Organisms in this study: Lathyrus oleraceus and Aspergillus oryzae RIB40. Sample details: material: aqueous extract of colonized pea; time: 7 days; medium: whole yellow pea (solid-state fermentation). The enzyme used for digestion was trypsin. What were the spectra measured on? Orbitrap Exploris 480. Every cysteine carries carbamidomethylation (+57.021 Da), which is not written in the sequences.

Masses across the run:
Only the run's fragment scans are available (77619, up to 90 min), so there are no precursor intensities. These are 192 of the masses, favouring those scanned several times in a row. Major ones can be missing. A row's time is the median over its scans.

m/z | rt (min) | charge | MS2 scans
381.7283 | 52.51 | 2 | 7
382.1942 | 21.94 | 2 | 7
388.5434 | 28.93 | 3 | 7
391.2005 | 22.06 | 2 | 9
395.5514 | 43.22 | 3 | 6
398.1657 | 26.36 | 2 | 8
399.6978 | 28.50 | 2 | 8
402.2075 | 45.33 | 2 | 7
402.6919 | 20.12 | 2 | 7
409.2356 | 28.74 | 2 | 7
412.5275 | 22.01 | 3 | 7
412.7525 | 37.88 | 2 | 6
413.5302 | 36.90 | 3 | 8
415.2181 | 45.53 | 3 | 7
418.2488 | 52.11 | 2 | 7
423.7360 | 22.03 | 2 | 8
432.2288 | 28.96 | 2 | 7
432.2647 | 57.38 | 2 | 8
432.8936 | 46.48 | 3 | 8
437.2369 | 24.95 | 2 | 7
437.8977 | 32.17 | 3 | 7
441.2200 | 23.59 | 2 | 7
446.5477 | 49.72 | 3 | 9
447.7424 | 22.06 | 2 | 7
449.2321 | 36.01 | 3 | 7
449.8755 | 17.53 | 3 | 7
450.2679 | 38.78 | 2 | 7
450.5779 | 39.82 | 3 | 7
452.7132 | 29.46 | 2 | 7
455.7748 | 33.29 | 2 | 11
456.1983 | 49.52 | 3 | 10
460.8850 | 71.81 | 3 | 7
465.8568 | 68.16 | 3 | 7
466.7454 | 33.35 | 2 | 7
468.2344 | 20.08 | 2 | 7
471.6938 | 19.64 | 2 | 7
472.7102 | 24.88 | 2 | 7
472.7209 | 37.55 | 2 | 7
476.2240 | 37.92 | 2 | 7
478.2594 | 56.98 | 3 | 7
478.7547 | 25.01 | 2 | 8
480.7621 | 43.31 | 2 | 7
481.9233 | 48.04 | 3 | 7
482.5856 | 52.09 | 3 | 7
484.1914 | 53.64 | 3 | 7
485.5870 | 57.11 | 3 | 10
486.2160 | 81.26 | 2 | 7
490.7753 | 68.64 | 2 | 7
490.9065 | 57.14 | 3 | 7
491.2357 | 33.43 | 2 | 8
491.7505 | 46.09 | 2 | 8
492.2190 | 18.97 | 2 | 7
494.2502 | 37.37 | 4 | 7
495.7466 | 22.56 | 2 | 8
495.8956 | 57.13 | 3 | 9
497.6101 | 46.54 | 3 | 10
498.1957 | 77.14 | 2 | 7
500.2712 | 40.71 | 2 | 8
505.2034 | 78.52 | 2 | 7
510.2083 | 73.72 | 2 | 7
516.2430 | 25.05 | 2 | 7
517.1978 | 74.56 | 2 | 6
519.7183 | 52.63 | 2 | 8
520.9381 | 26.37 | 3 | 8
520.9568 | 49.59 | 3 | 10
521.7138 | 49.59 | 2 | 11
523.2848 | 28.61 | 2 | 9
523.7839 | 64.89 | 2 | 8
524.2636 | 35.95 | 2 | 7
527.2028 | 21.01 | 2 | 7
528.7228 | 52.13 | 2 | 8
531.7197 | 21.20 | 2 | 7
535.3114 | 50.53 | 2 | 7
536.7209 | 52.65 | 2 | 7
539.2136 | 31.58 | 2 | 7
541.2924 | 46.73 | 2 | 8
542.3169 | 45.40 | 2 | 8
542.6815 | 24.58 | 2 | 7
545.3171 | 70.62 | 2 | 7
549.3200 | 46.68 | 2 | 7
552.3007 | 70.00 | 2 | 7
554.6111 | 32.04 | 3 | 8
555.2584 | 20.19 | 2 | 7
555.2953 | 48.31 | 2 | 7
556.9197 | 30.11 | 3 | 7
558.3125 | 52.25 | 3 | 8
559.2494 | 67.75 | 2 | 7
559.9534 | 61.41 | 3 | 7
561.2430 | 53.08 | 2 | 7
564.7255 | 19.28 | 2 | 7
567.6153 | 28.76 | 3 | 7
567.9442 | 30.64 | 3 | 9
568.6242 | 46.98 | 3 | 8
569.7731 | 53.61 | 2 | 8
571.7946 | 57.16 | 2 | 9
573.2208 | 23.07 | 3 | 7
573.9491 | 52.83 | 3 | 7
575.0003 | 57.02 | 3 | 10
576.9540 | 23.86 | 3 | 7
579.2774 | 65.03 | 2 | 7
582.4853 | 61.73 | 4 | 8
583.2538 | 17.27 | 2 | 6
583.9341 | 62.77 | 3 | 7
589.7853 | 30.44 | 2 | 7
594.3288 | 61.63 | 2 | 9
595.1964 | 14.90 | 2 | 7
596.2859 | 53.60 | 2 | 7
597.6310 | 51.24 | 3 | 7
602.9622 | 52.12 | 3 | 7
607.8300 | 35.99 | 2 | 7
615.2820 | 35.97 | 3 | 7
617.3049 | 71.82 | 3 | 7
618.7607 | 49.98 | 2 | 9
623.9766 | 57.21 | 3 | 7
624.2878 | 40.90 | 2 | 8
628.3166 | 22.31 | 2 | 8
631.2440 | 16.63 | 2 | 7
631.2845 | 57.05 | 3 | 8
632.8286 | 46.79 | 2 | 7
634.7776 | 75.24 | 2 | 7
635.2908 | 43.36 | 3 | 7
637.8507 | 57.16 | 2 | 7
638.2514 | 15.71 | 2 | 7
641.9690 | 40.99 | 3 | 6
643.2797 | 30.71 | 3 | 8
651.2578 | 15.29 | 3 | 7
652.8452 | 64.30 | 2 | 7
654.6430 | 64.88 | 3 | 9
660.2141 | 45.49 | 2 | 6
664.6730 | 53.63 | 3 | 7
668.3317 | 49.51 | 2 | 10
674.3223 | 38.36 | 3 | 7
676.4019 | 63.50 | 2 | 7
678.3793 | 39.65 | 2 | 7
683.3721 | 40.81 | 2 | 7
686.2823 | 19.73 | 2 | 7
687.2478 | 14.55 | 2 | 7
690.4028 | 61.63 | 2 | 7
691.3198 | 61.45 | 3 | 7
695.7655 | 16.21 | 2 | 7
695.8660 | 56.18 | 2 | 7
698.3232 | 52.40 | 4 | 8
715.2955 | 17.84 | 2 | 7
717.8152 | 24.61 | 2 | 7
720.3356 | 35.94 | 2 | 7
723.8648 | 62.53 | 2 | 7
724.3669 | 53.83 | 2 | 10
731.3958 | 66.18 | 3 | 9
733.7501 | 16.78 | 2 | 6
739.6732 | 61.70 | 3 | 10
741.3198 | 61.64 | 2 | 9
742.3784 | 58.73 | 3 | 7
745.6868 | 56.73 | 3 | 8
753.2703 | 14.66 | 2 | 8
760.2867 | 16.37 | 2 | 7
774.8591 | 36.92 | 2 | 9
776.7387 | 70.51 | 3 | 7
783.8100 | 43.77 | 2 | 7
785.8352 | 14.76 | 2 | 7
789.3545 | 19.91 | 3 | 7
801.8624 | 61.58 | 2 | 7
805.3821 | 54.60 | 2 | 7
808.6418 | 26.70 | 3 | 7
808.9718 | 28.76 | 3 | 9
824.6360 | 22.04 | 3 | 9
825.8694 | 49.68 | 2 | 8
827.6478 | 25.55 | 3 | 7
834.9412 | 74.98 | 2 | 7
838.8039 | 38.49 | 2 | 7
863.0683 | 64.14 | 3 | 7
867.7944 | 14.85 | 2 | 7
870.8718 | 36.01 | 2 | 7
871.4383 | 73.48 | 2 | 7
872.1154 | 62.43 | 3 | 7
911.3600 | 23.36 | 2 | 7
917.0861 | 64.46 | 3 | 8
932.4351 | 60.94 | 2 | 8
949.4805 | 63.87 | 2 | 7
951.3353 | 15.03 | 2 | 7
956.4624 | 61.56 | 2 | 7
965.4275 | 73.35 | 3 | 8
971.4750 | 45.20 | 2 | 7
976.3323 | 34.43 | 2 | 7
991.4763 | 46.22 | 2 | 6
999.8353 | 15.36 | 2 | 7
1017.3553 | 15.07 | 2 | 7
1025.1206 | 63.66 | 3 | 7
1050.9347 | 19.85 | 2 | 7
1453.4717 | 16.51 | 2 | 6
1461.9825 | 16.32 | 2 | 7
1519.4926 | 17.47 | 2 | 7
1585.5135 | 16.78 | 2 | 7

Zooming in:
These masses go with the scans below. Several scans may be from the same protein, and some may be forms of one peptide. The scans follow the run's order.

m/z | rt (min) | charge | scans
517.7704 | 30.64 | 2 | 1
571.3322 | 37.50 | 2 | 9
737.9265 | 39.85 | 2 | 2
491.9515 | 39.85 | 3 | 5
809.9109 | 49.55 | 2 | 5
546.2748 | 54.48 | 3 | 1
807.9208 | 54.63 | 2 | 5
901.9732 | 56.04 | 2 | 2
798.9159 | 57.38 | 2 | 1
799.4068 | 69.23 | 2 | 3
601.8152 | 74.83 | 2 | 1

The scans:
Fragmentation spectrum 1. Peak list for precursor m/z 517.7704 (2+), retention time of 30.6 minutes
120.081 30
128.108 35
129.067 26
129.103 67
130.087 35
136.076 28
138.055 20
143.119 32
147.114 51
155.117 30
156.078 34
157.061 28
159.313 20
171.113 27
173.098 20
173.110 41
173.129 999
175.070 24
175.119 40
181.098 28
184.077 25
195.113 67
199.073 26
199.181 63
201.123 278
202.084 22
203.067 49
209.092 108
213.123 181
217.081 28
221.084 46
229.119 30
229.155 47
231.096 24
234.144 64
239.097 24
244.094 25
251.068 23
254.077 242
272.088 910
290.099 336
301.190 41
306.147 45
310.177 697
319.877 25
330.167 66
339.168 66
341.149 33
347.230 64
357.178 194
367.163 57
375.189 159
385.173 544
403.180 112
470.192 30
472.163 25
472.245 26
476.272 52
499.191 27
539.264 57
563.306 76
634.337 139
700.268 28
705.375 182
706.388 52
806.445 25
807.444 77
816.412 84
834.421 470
Fragment ions:
m/z 147.114: y1
m/z 234.144: y2
m/z 347.230: y3
m/z 476.272: y4
m/z 563.306: y5
m/z 634.337: y6
m/z 705.375: y7
m/z 834.421: y8
m/z 201.123: b2
m/z 330.167: b3
m/z 472.245: b5
m/z 129.103: y1-H2O
m/z 130.087: y1-NH3
m/z 816.412: y8-H2O
m/z 173.129: a2
Matches:
1. SIEAASELSK (99%)
Source protein: Catalase B (catB, Q877A8)

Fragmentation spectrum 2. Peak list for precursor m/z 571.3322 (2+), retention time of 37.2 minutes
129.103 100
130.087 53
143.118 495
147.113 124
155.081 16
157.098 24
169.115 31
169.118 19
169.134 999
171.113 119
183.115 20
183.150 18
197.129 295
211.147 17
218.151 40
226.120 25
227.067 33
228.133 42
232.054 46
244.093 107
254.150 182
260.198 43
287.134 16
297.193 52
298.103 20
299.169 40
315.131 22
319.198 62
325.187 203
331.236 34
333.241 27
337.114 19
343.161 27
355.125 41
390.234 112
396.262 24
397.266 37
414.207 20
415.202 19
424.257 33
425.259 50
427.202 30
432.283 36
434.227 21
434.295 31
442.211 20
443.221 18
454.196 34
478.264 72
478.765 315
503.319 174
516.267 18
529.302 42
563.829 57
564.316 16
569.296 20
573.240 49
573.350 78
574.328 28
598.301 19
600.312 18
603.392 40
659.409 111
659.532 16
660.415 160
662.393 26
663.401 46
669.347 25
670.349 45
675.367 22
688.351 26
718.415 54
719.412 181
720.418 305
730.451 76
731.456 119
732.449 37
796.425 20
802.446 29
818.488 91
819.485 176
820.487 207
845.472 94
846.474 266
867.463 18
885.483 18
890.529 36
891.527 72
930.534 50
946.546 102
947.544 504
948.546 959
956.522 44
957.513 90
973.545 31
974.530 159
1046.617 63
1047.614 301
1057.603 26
Fragment ions:
m/z 147.113: y1
m/z 260.198: y2
m/z 331.236: y3
m/z 432.283: y4
m/z 503.319: y5
m/z 718.415: y8
m/z 197.129: b2
m/z 254.150: b3
m/z 325.187: b4
m/z 424.257: b5
m/z 129.103: y1-H2O
m/z 130.087: y1-NH3
m/z 169.134: a2
m/z 297.193: a4
m/z 396.262: a5
m/z 228.133: internal VGA
m/z 287.134: internal GSAA
Matches:
1. PVGAVGSAATALK (99%)
Source protein: Catalase B (catB, Q877A8)

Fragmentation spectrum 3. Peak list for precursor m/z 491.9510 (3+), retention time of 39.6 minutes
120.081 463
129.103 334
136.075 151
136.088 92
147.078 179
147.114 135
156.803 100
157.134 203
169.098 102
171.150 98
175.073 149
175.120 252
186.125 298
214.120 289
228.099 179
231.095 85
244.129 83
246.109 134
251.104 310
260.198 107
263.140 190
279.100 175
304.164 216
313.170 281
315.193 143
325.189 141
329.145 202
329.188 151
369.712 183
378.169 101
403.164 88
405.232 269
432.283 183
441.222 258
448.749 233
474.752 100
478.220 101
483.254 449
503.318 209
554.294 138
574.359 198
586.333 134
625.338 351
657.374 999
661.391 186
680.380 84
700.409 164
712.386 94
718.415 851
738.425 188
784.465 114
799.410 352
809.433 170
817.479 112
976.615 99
Relative to scan 2, this peptide measures about 332.18 Da heavier. The peaks in common include that scan's y1, y2, y4, y5 and y8. Moved by the same mass: that scan's b3 to 586.333 (b6 here), b4 to 657.374 (b7 here).
Fragment ions:
m/z 147.114: y1
m/z 260.198: y2
m/z 432.283: y4
m/z 503.318: y5
m/z 574.359: y6
m/z 661.391: y7
m/z 718.415: y8
m/z 817.479: y9
m/z 586.333: b6
m/z 657.374: b7
m/z 329.188: b7²⁺
m/z 129.103: y1-H2O
m/z 700.409: y8-H2O
m/z 738.425: b8-H2O
m/z 244.129: internal VGS
m/z 325.189: internal PVGA
m/z 120.081: imm(F)
Matches:
1. FGKPVGAVGSAATALK (99%)
Source protein: Catalase B (catB, Q877A8)

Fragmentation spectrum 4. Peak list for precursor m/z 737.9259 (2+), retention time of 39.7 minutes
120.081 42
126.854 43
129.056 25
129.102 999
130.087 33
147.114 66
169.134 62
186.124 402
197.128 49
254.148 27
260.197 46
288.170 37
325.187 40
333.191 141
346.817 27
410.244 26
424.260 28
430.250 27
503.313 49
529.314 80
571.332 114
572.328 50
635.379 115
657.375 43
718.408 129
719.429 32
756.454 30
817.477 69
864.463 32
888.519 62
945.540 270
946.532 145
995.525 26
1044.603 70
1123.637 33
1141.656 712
Fragment ions:
m/z 147.114: y1
m/z 260.197: y2
m/z 503.313: y5
m/z 718.408: y8
m/z 817.477: y9
m/z 888.519: y10
m/z 945.540: y11
m/z 1044.603: y12
m/z 1141.656: y13
m/z 571.332: y13²⁺
m/z 635.379: y14²⁺
m/z 333.191: b3
m/z 430.250: b4
m/z 529.314: b5
m/z 657.375: b7
m/z 756.454: b8
m/z 129.102: y1-H2O
m/z 130.087: y1-NH3
m/z 1123.637: y13-H2O
m/z 169.134: internal PV-CO
m/z 186.124: internal GK
m/z 197.128: internal PV
m/z 254.148: internal PVG
m/z 325.187: internal PVGA
m/z 120.081: imm(F)
Matches:
1. FGKPVGAVGSAATALK selected as M+1 (99%)
Source protein: Catalase B (catB, Q877A8)

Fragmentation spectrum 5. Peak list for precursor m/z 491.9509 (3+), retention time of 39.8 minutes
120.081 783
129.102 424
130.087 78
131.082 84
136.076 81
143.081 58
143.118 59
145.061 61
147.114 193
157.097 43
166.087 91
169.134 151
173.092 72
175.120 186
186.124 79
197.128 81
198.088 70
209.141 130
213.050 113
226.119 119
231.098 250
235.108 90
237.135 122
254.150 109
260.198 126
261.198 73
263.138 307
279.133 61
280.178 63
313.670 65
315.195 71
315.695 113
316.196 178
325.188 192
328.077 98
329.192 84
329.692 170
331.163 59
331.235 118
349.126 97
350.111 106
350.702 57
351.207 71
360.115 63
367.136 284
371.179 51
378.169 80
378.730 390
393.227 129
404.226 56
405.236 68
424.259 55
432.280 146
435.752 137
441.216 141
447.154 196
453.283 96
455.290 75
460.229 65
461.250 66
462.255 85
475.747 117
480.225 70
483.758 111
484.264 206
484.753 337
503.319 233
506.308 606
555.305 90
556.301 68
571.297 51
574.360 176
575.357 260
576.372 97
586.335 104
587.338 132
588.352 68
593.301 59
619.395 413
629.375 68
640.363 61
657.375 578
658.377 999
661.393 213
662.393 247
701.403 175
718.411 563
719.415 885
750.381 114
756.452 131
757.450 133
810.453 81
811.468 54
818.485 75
Same precursor as scan 3 and at about the same time. Recurring here: that scan's b7²⁺, y1, y2, y4, y5, y6, y7 and y8.
Fragment ions:
m/z 147.114: y1
m/z 260.198: y2
m/z 331.235: y3
m/z 432.280: y4
m/z 503.319: y5
m/z 574.360: y6
m/z 661.393: y7
m/z 718.411: y8
m/z 586.335: b6
m/z 657.375: b7
m/z 329.192: b7²⁺
m/z 756.452: b8
m/z 378.730: b8²⁺
m/z 129.102: y1-H2O
m/z 130.087: y1-NH3
m/z 350.702: y8-H2O²⁺
m/z 435.752: y10-H2O²⁺
m/z 254.150: internal PVG
m/z 325.188: internal PVGA
m/z 331.163: internal SAAT
m/z 424.259: internal PVGAV
m/z 120.081: imm(F)
Matches:
1. FGKPVGAVGSAATALK (99%)
Source protein: Catalase B (catB, Q877A8)

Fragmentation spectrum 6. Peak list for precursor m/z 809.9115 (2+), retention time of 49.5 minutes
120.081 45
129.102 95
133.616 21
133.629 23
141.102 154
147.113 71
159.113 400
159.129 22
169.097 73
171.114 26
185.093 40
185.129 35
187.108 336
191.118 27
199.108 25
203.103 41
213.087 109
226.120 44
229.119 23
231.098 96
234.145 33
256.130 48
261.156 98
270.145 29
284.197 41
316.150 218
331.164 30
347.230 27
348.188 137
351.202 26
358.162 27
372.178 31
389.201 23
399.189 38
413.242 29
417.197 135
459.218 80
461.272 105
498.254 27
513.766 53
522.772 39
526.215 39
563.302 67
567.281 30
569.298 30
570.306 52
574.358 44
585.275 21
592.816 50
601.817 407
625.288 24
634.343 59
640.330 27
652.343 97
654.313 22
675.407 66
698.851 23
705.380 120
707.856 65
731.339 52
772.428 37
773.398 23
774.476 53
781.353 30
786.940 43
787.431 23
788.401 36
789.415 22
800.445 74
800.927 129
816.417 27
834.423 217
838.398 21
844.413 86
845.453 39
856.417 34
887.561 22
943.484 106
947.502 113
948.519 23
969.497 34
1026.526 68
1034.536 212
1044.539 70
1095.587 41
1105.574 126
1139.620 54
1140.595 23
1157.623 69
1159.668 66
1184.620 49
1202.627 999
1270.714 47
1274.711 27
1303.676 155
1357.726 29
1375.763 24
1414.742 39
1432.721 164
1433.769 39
Compared with scan 1, this peptide measures about 584.28 Da heavier. The peaks in common include scan 1's y1, y2, y3, y5, y6, y7 and y8.
Fragment ions:
m/z 147.113: y1
m/z 234.145: y2
m/z 347.230: y3
m/z 563.302: y5
m/z 634.343: y6
m/z 705.380: y7
m/z 834.423: y8
m/z 947.502: y9
m/z 1034.536: y10
m/z 1105.574: y11
m/z 1202.627: y12
m/z 601.817: y12²⁺
m/z 1303.676: y13
m/z 652.343: y13²⁺
m/z 1432.721: y14
m/z 187.108: b2
m/z 316.150: b3
m/z 417.197: b4
m/z 129.102: y1-H2O
m/z 816.417: y8-H2O
m/z 1184.620: y12-H2O
m/z 592.816: y12-H2O²⁺
m/z 707.856: y14-H2O²⁺
m/z 169.097: b2-H2O
m/z 399.189: b4-H2O
m/z 567.281: b6-H2O
m/z 654.313: b7-H2O
m/z 159.113: a2
m/z 389.201: a4
m/z 171.114: internal TP-CO
m/z 199.108: internal TP
m/z 203.103: internal ET-CO
m/z 213.087: internal ET-H2O
m/z 229.119: internal VE
m/z 231.098: internal ET
m/z 256.130: internal PAS
m/z 270.145: internal TPA
m/z 498.254: internal PASIE
Matches:
1. SVETPASIEAASELSK (99%)
Source protein: Catalase B (catB, Q877A8)

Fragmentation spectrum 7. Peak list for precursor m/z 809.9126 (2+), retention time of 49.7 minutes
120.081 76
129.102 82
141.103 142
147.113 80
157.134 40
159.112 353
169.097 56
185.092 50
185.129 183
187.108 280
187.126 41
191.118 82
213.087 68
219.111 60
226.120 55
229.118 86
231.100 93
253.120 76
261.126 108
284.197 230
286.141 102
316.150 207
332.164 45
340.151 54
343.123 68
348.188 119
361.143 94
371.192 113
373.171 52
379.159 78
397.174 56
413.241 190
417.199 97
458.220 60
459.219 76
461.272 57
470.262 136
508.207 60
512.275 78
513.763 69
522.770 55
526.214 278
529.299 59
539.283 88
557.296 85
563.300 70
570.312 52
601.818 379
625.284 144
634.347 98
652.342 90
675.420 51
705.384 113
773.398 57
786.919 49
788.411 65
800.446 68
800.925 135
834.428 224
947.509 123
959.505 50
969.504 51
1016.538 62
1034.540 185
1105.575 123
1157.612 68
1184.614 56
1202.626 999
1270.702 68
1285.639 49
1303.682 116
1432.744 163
The same precursor as scan 6 and at about the same time. Recurring here: that scan's y8, y9, y10, y11, y12, y12²⁺, y13 and y13²⁺.
Fragment ions:
m/z 147.113: y1
m/z 563.300: y5
m/z 634.347: y6
m/z 705.384: y7
m/z 834.428: y8
m/z 947.509: y9
m/z 1034.540: y10
m/z 1105.575: y11
m/z 1202.626: y12
m/z 601.818: y12²⁺
m/z 1303.682: y13
m/z 652.342: y13²⁺
m/z 187.108: b2
m/z 316.150: b3
m/z 417.199: b4
m/z 129.102: y1-H2O
m/z 1016.538: y10-H2O
m/z 1184.614: y12-H2O
m/z 169.097: b2-H2O
m/z 159.112: a2
m/z 213.087: internal ET-H2O
m/z 229.118: internal VE
m/z 231.100: internal ET
Matches:
1. SVETPASIEAASELSK (99%)
Source protein: Catalase B (catB, Q877A8)

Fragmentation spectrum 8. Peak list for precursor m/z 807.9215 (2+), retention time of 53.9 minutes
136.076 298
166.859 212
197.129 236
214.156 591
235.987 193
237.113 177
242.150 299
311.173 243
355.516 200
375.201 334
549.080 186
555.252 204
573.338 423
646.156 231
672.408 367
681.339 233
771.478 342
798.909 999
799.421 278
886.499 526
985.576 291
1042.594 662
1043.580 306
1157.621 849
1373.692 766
Fragment ions:
m/z 375.201: y3
m/z 573.338: y5
m/z 672.408: y6
m/z 771.478: y7
m/z 886.499: y8
m/z 985.576: y9
m/z 1042.594: y10
m/z 1157.621: y11
m/z 1373.692: y13
m/z 242.150: b2
m/z 311.173: b3-H2O
m/z 214.156: a2
m/z 798.909: parent-H2O²⁺
m/z 799.421: parent-NH3²⁺
Matches:
1. QLSEDGVDVVVVAER (99%)
Source protein: Catalase B (catB, Q877A8)

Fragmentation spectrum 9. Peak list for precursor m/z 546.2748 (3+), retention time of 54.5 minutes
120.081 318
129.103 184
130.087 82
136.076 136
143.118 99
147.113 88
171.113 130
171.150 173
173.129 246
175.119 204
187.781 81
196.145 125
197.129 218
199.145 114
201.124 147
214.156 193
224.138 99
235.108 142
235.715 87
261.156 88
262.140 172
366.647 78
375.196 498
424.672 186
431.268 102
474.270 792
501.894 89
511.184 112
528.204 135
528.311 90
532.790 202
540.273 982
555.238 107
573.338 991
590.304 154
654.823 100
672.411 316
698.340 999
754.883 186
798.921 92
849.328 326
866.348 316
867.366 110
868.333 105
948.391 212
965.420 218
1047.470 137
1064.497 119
Relative to scan 8, this peptide measures about 21.97 Da heavier. Recurring here: scan 8's y3, y5 and y6.
Fragment ions:
m/z 175.119: y1
m/z 375.196: y3
m/z 474.270: y4
m/z 573.338: y5
m/z 672.411: y6
m/z 532.790: y10²⁺
m/z 590.304: y11²⁺
m/z 654.823: y12²⁺
m/z 698.340: y13²⁺
m/z 754.883: y14²⁺
m/z 866.348: b8
m/z 965.420: b9
m/z 1064.497: b10
m/z 224.138: b2-H2O
m/z 555.238: b5-H2O
m/z 849.328: b8-NH3
m/z 948.391: b9-NH3
m/z 1047.470: b10-NH3
m/z 214.156: a2
m/z 540.273: parent-H2O³⁺
m/z 143.118: internal VA-CO
m/z 171.113: internal VA
m/z 171.150: internal VV-CO
m/z 173.129: internal LS-CO
m/z 199.145: internal VV
m/z 201.124: internal LS
Matches:
1. QLSEDGVDVVVVAER with a sodium ion in place of a proton (+21.982 Da) (unlocalised) (90%)
Source protein: Catalase B (catB, Q877A8)

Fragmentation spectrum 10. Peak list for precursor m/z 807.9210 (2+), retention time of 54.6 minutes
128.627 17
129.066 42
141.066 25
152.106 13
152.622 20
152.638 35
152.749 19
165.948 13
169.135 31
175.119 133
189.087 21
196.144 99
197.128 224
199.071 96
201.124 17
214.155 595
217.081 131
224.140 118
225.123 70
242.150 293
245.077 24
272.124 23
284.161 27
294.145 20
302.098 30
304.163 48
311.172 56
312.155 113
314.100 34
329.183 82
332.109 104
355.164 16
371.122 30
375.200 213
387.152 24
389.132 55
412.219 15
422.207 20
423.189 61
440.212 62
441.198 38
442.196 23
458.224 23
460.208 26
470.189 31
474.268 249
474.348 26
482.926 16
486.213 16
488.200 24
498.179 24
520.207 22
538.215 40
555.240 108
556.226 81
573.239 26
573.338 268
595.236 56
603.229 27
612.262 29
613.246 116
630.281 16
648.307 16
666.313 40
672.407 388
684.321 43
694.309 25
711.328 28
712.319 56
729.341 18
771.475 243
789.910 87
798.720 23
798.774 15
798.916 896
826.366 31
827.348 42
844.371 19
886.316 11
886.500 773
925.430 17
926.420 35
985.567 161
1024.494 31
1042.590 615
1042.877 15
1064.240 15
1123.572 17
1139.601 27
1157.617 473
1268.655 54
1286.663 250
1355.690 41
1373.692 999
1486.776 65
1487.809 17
The same precursor as scan 8. The peaks in common include scan 8's y5, y6, y7, y8, y9, y10, y11 and y13.
Fragment ions:
m/z 175.119: y1
m/z 304.163: y2
m/z 375.200: y3
m/z 474.268: y4
m/z 573.338: y5
m/z 672.407: y6
m/z 771.475: y7
m/z 886.500: y8
m/z 985.567: y9
m/z 1042.590: y10
m/z 1157.617: y11
m/z 1286.663: y12
m/z 1373.692: y13
m/z 1486.776: y14
m/z 242.150: b2
m/z 329.183: b3
m/z 458.224: b4
m/z 630.281: b6
m/z 729.341: b7
m/z 844.371: b8
m/z 1139.601: y11-H2O
m/z 1268.655: y12-H2O
m/z 1355.690: y13-H2O
m/z 224.140: b2-H2O
m/z 225.123: b2-NH3
m/z 311.172: b3-H2O
m/z 312.155: b3-NH3
m/z 440.212: b4-H2O
m/z 441.198: b4-NH3
m/z 555.240: b5-H2O
m/z 556.226: b5-NH3
m/z 612.262: b6-H2O
m/z 613.246: b6-NH3
m/z 711.328: b7-H2O
m/z 712.319: b7-NH3
m/z 826.366: b8-H2O
m/z 827.348: b8-NH3
m/z 925.430: b9-H2O
m/z 926.420: b9-NH3
m/z 1024.494: b10-H2O
m/z 1123.572: b11-H2O
m/z 214.155: a2
m/z 798.916: parent-H2O²⁺
m/z 189.087: internal SE-CO
m/z 199.071: internal SE-H2O
m/z 201.124: internal LS
m/z 217.081: internal SE
m/z 245.077: internal ED
m/z 272.124: internal DGV
m/z 302.098: internal EDG
m/z 314.100: internal SED-H2O
m/z 332.109: internal SED
m/z 387.152: internal DGVD
m/z 389.132: internal SEDG
Matches:
1. QLSEDGVDVVVVAER (99%)
Source protein: Catalase B (catB, Q877A8)

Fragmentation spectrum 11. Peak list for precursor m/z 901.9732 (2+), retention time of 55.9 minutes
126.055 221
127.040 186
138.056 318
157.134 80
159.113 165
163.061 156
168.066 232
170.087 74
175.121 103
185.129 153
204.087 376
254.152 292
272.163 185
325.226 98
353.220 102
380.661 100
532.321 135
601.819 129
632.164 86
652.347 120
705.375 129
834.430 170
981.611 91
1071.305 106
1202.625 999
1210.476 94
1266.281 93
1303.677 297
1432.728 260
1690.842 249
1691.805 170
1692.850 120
Against scan 7, the neutral mass is about 184.12 Da heavier. Shared peaks include scan 7's y7, y8, y12, y12²⁺, y13 and y13²⁺.
Fragment ions:
m/z 705.375: y7
m/z 834.430: y8
m/z 1202.625: y12
m/z 601.819: y12²⁺
m/z 1303.677: y13
m/z 652.347: y13²⁺
m/z 1432.728: y14
m/z 185.129: b2
m/z 272.163: b3
m/z 254.152: b3-H2O
m/z 353.220: b4-H2O
m/z 157.134: a2
Matches:
1. LASVETPASIEAASELSK (90%)
Source protein: Catalase B (catB, Q877A8)

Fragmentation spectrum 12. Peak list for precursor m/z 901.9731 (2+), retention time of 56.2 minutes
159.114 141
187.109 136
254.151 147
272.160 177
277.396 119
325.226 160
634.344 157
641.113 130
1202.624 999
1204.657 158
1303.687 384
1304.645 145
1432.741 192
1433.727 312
The same precursor as scan 11 and at about the same time. Shared peaks include scan 11's b3, y12, y13 and y14.
Fragment ions:
m/z 634.344: y6
m/z 1202.624: y12
m/z 1303.687: y13
m/z 1432.741: y14
m/z 272.160: b3
m/z 254.151: b3-H2O
m/z 159.114: internal SV-CO
m/z 187.109: internal SV
Matches:
1. LASVETPASIEAASELSK (90%)
Source protein: Catalase B (catB, Q877A8)

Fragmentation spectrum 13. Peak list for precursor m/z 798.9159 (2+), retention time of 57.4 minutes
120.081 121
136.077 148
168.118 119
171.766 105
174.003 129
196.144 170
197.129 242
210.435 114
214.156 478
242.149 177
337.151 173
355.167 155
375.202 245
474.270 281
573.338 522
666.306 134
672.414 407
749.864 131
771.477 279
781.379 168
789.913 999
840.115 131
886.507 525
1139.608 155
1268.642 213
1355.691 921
Against scan 10, the neutral mass is about 18.01 Da lighter. The peaks in common include that scan's b2, y3, y4, y5, y6, y7 and y8. Moved by the same mass: scan 10's y11 to 1139.608, y12 to 1268.642, y13 to 1355.691.
Fragment ions:
m/z 375.202: y3
m/z 474.270: y4
m/z 573.338: y5
m/z 672.414: y6
m/z 771.477: y7
m/z 886.507: y8
m/z 1139.608: y11
m/z 1268.642: y12
m/z 1355.691: y13
m/z 242.149: b2
m/z 214.156: a2
m/z 789.913: parent-H2O²⁺
Matches:
1. QLSED(-18.01)GVDVVVVAER (85%)
Source protein: Catalase B (catB, Q877A8)

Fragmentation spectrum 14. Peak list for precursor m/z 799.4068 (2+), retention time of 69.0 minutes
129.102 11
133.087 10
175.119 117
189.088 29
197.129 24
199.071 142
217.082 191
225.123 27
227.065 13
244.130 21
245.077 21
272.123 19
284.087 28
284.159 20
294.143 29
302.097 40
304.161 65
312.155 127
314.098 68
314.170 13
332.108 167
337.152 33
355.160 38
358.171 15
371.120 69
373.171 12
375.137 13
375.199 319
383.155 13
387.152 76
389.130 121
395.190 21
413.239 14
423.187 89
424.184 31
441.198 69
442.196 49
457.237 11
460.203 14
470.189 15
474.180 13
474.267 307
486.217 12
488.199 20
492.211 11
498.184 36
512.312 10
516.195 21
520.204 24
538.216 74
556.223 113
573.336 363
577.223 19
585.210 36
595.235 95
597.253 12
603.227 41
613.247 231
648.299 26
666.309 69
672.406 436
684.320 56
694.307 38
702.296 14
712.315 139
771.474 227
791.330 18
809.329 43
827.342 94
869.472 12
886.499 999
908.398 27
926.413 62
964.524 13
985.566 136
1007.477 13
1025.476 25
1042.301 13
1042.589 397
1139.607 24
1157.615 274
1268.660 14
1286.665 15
Against scan 10, the neutral mass is about 17.03 Da lighter. The peaks in common include that scan's y5, y6, y7, y8, y9, y10, y11 and y12. Moved by the same mass: scan 10's b2 to 225.123, b3 to 312.155, b4 to 441.198, b6 to 613.247, b7 to 712.315.
Fragment ions:
m/z 175.119: y1
m/z 304.161: y2
m/z 375.199: y3
m/z 474.267: y4
m/z 573.336: y5
m/z 672.406: y6
m/z 771.474: y7
m/z 886.499: y8
m/z 985.566: y9
m/z 1042.589: y10
m/z 1157.615: y11
m/z 1286.665: y12
m/z 225.123: b2
m/z 312.155: b3
m/z 441.198: b4
m/z 556.223: b5
m/z 613.247: b6
m/z 712.315: b7
m/z 827.342: b8
m/z 926.413: b9
m/z 1025.476: b10
m/z 358.171: y3-NH3
m/z 457.237: y4-NH3
m/z 869.472: y8-NH3
m/z 1139.607: y11-H2O
m/z 294.143: b3-H2O
m/z 423.187: b4-H2O
m/z 538.216: b5-H2O
m/z 595.235: b6-H2O
m/z 694.307: b7-H2O
m/z 809.329: b8-H2O
m/z 908.398: b9-H2O
m/z 1007.477: b10-H2O
m/z 197.129: a2
m/z 284.159: a3
m/z 684.320: a7
m/z 189.088: internal SE-CO
m/z 199.071: internal SE-H2O
m/z 217.082: internal SE
m/z 227.065: internal ED-H2O
m/z 245.077: internal ED
m/z 272.123: internal DGV
m/z 284.087: internal EDG-H2O
m/z 302.097: internal EDG
m/z 314.098: internal SED-H2O
m/z 314.170: internal VDV
m/z 332.108: internal SED
m/z 387.152: internal DGVD
m/z 389.130: internal SEDG
m/z 413.239: internal VDVV
Matches:
1. (-17.03)-QLSEDGVDVVVVAER (99%)
Source protein: Catalase B (catB, Q877A8)

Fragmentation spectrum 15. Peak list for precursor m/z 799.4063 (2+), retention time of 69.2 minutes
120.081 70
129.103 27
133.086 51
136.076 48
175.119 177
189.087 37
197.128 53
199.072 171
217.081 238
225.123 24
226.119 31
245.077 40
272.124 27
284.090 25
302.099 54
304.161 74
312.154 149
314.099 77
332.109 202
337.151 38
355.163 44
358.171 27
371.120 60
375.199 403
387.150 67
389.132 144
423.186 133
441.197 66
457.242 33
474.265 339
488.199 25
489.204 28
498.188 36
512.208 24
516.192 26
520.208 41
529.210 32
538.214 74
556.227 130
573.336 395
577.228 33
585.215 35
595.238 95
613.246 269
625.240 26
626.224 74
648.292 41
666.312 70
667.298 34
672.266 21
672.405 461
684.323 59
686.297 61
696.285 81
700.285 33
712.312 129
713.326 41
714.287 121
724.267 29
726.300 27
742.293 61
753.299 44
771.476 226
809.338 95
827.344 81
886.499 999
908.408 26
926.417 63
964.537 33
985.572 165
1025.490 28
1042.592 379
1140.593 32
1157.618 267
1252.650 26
Same precursor as scan 14 and at about the same time. The peaks in common include scan 14's y4, y5, y6, y7, y8, y9, y10 and y11.
Fragment ions:
m/z 175.119: y1
m/z 304.161: y2
m/z 375.199: y3
m/z 474.265: y4
m/z 573.336: y5
m/z 672.405: y6
m/z 771.476: y7
m/z 886.499: y8
m/z 985.572: y9
m/z 1042.592: y10
m/z 1157.618: y11
m/z 225.123: b2
m/z 312.154: b3
m/z 441.197: b4
m/z 556.227: b5
m/z 613.246: b6
m/z 712.312: b7
m/z 827.344: b8
m/z 926.417: b9
m/z 1025.490: b10
m/z 358.171: y3-NH3
m/z 457.242: y4-NH3
m/z 1140.593: y11-NH3
m/z 423.186: b4-H2O
m/z 538.214: b5-H2O
m/z 595.238: b6-H2O
m/z 809.338: b8-H2O
m/z 908.408: b9-H2O
m/z 197.128: a2
m/z 684.323: a7
m/z 189.087: internal SE-CO
m/z 199.072: internal SE-H2O
m/z 217.081: internal SE
m/z 245.077: internal ED
m/z 272.124: internal DGV
m/z 284.090: internal EDG-H2O
m/z 302.099: internal EDG
m/z 314.099: internal SED-H2O
m/z 332.109: internal SED
m/z 387.150: internal DGVD
m/z 389.132: internal SEDG
Matches:
1. (-17.03)-QLSEDGVDVVVVAER (99%)
Source protein: Catalase B (catB, Q877A8)

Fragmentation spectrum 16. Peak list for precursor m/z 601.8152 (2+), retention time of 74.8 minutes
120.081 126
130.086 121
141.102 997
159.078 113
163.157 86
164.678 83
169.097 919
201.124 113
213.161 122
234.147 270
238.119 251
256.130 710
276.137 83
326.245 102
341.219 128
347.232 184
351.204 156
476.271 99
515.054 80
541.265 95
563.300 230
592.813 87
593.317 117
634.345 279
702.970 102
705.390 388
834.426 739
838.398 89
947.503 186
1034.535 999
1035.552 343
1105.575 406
Compared with scan 1, the neutral mass is about 168.09 Da heavier. The peaks in common include scan 1's y2, y3, y4, y5, y6, y7 and y8.
Fragment ions:
m/z 234.147: y2
m/z 347.232: y3
m/z 476.271: y4
m/z 563.300: y5
m/z 634.345: y6
m/z 705.390: y7
m/z 834.426: y8
m/z 947.503: y9
m/z 1034.535: y10
m/z 1105.575: y11
m/z 169.097: b2
m/z 256.130: b3
m/z 130.086: y1-NH3
m/z 238.119: b3-H2O
m/z 351.204: b4-H2O
m/z 838.398: b9-H2O
m/z 141.102: a2
m/z 592.813: parent-H2O²⁺
m/z 159.078: internal AS
m/z 201.124: internal SI
m/z 593.317: parent-H2O²⁺ M+1
Matches:
1. PASIEAASELSK (99%)
Source protein: Catalase B (catB, Q877A8)

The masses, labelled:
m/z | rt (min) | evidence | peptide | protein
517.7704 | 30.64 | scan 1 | SIEAASELSK | catB
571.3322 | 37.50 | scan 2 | PVGAVGSAATALK | catB
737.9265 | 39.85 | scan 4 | FGKPVGAVGSAATALK selected as M+1 | catB
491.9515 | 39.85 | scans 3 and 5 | FGKPVGAVGSAATALK | catB
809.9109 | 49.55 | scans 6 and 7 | SVETPASIEAASELSK | catB
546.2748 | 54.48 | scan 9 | QLSEDGVDVVVVAER with a sodium ion in place of a proton (+21.982 Da) (unlocalised) | catB
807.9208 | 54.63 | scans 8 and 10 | QLSEDGVDVVVVAER | catB
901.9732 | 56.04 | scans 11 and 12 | LASVETPASIEAASELSK | catB
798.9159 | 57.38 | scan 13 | QLSED(-18.01)GVDVVVVAER | catB
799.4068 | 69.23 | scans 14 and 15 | (-17.03)-QLSEDGVDVVVVAER | catB
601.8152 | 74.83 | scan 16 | PASIEAASELSK | catB

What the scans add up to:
- Scans 1, 2, 3, 4, 5, 6, 7, 8, 9, 10, 11, 12, 13, 14, 15 and 16: 7 peptides of Catalase B (catB, Q877A8). These scans cover residues 573-605 and 668-683 of its 725 residues.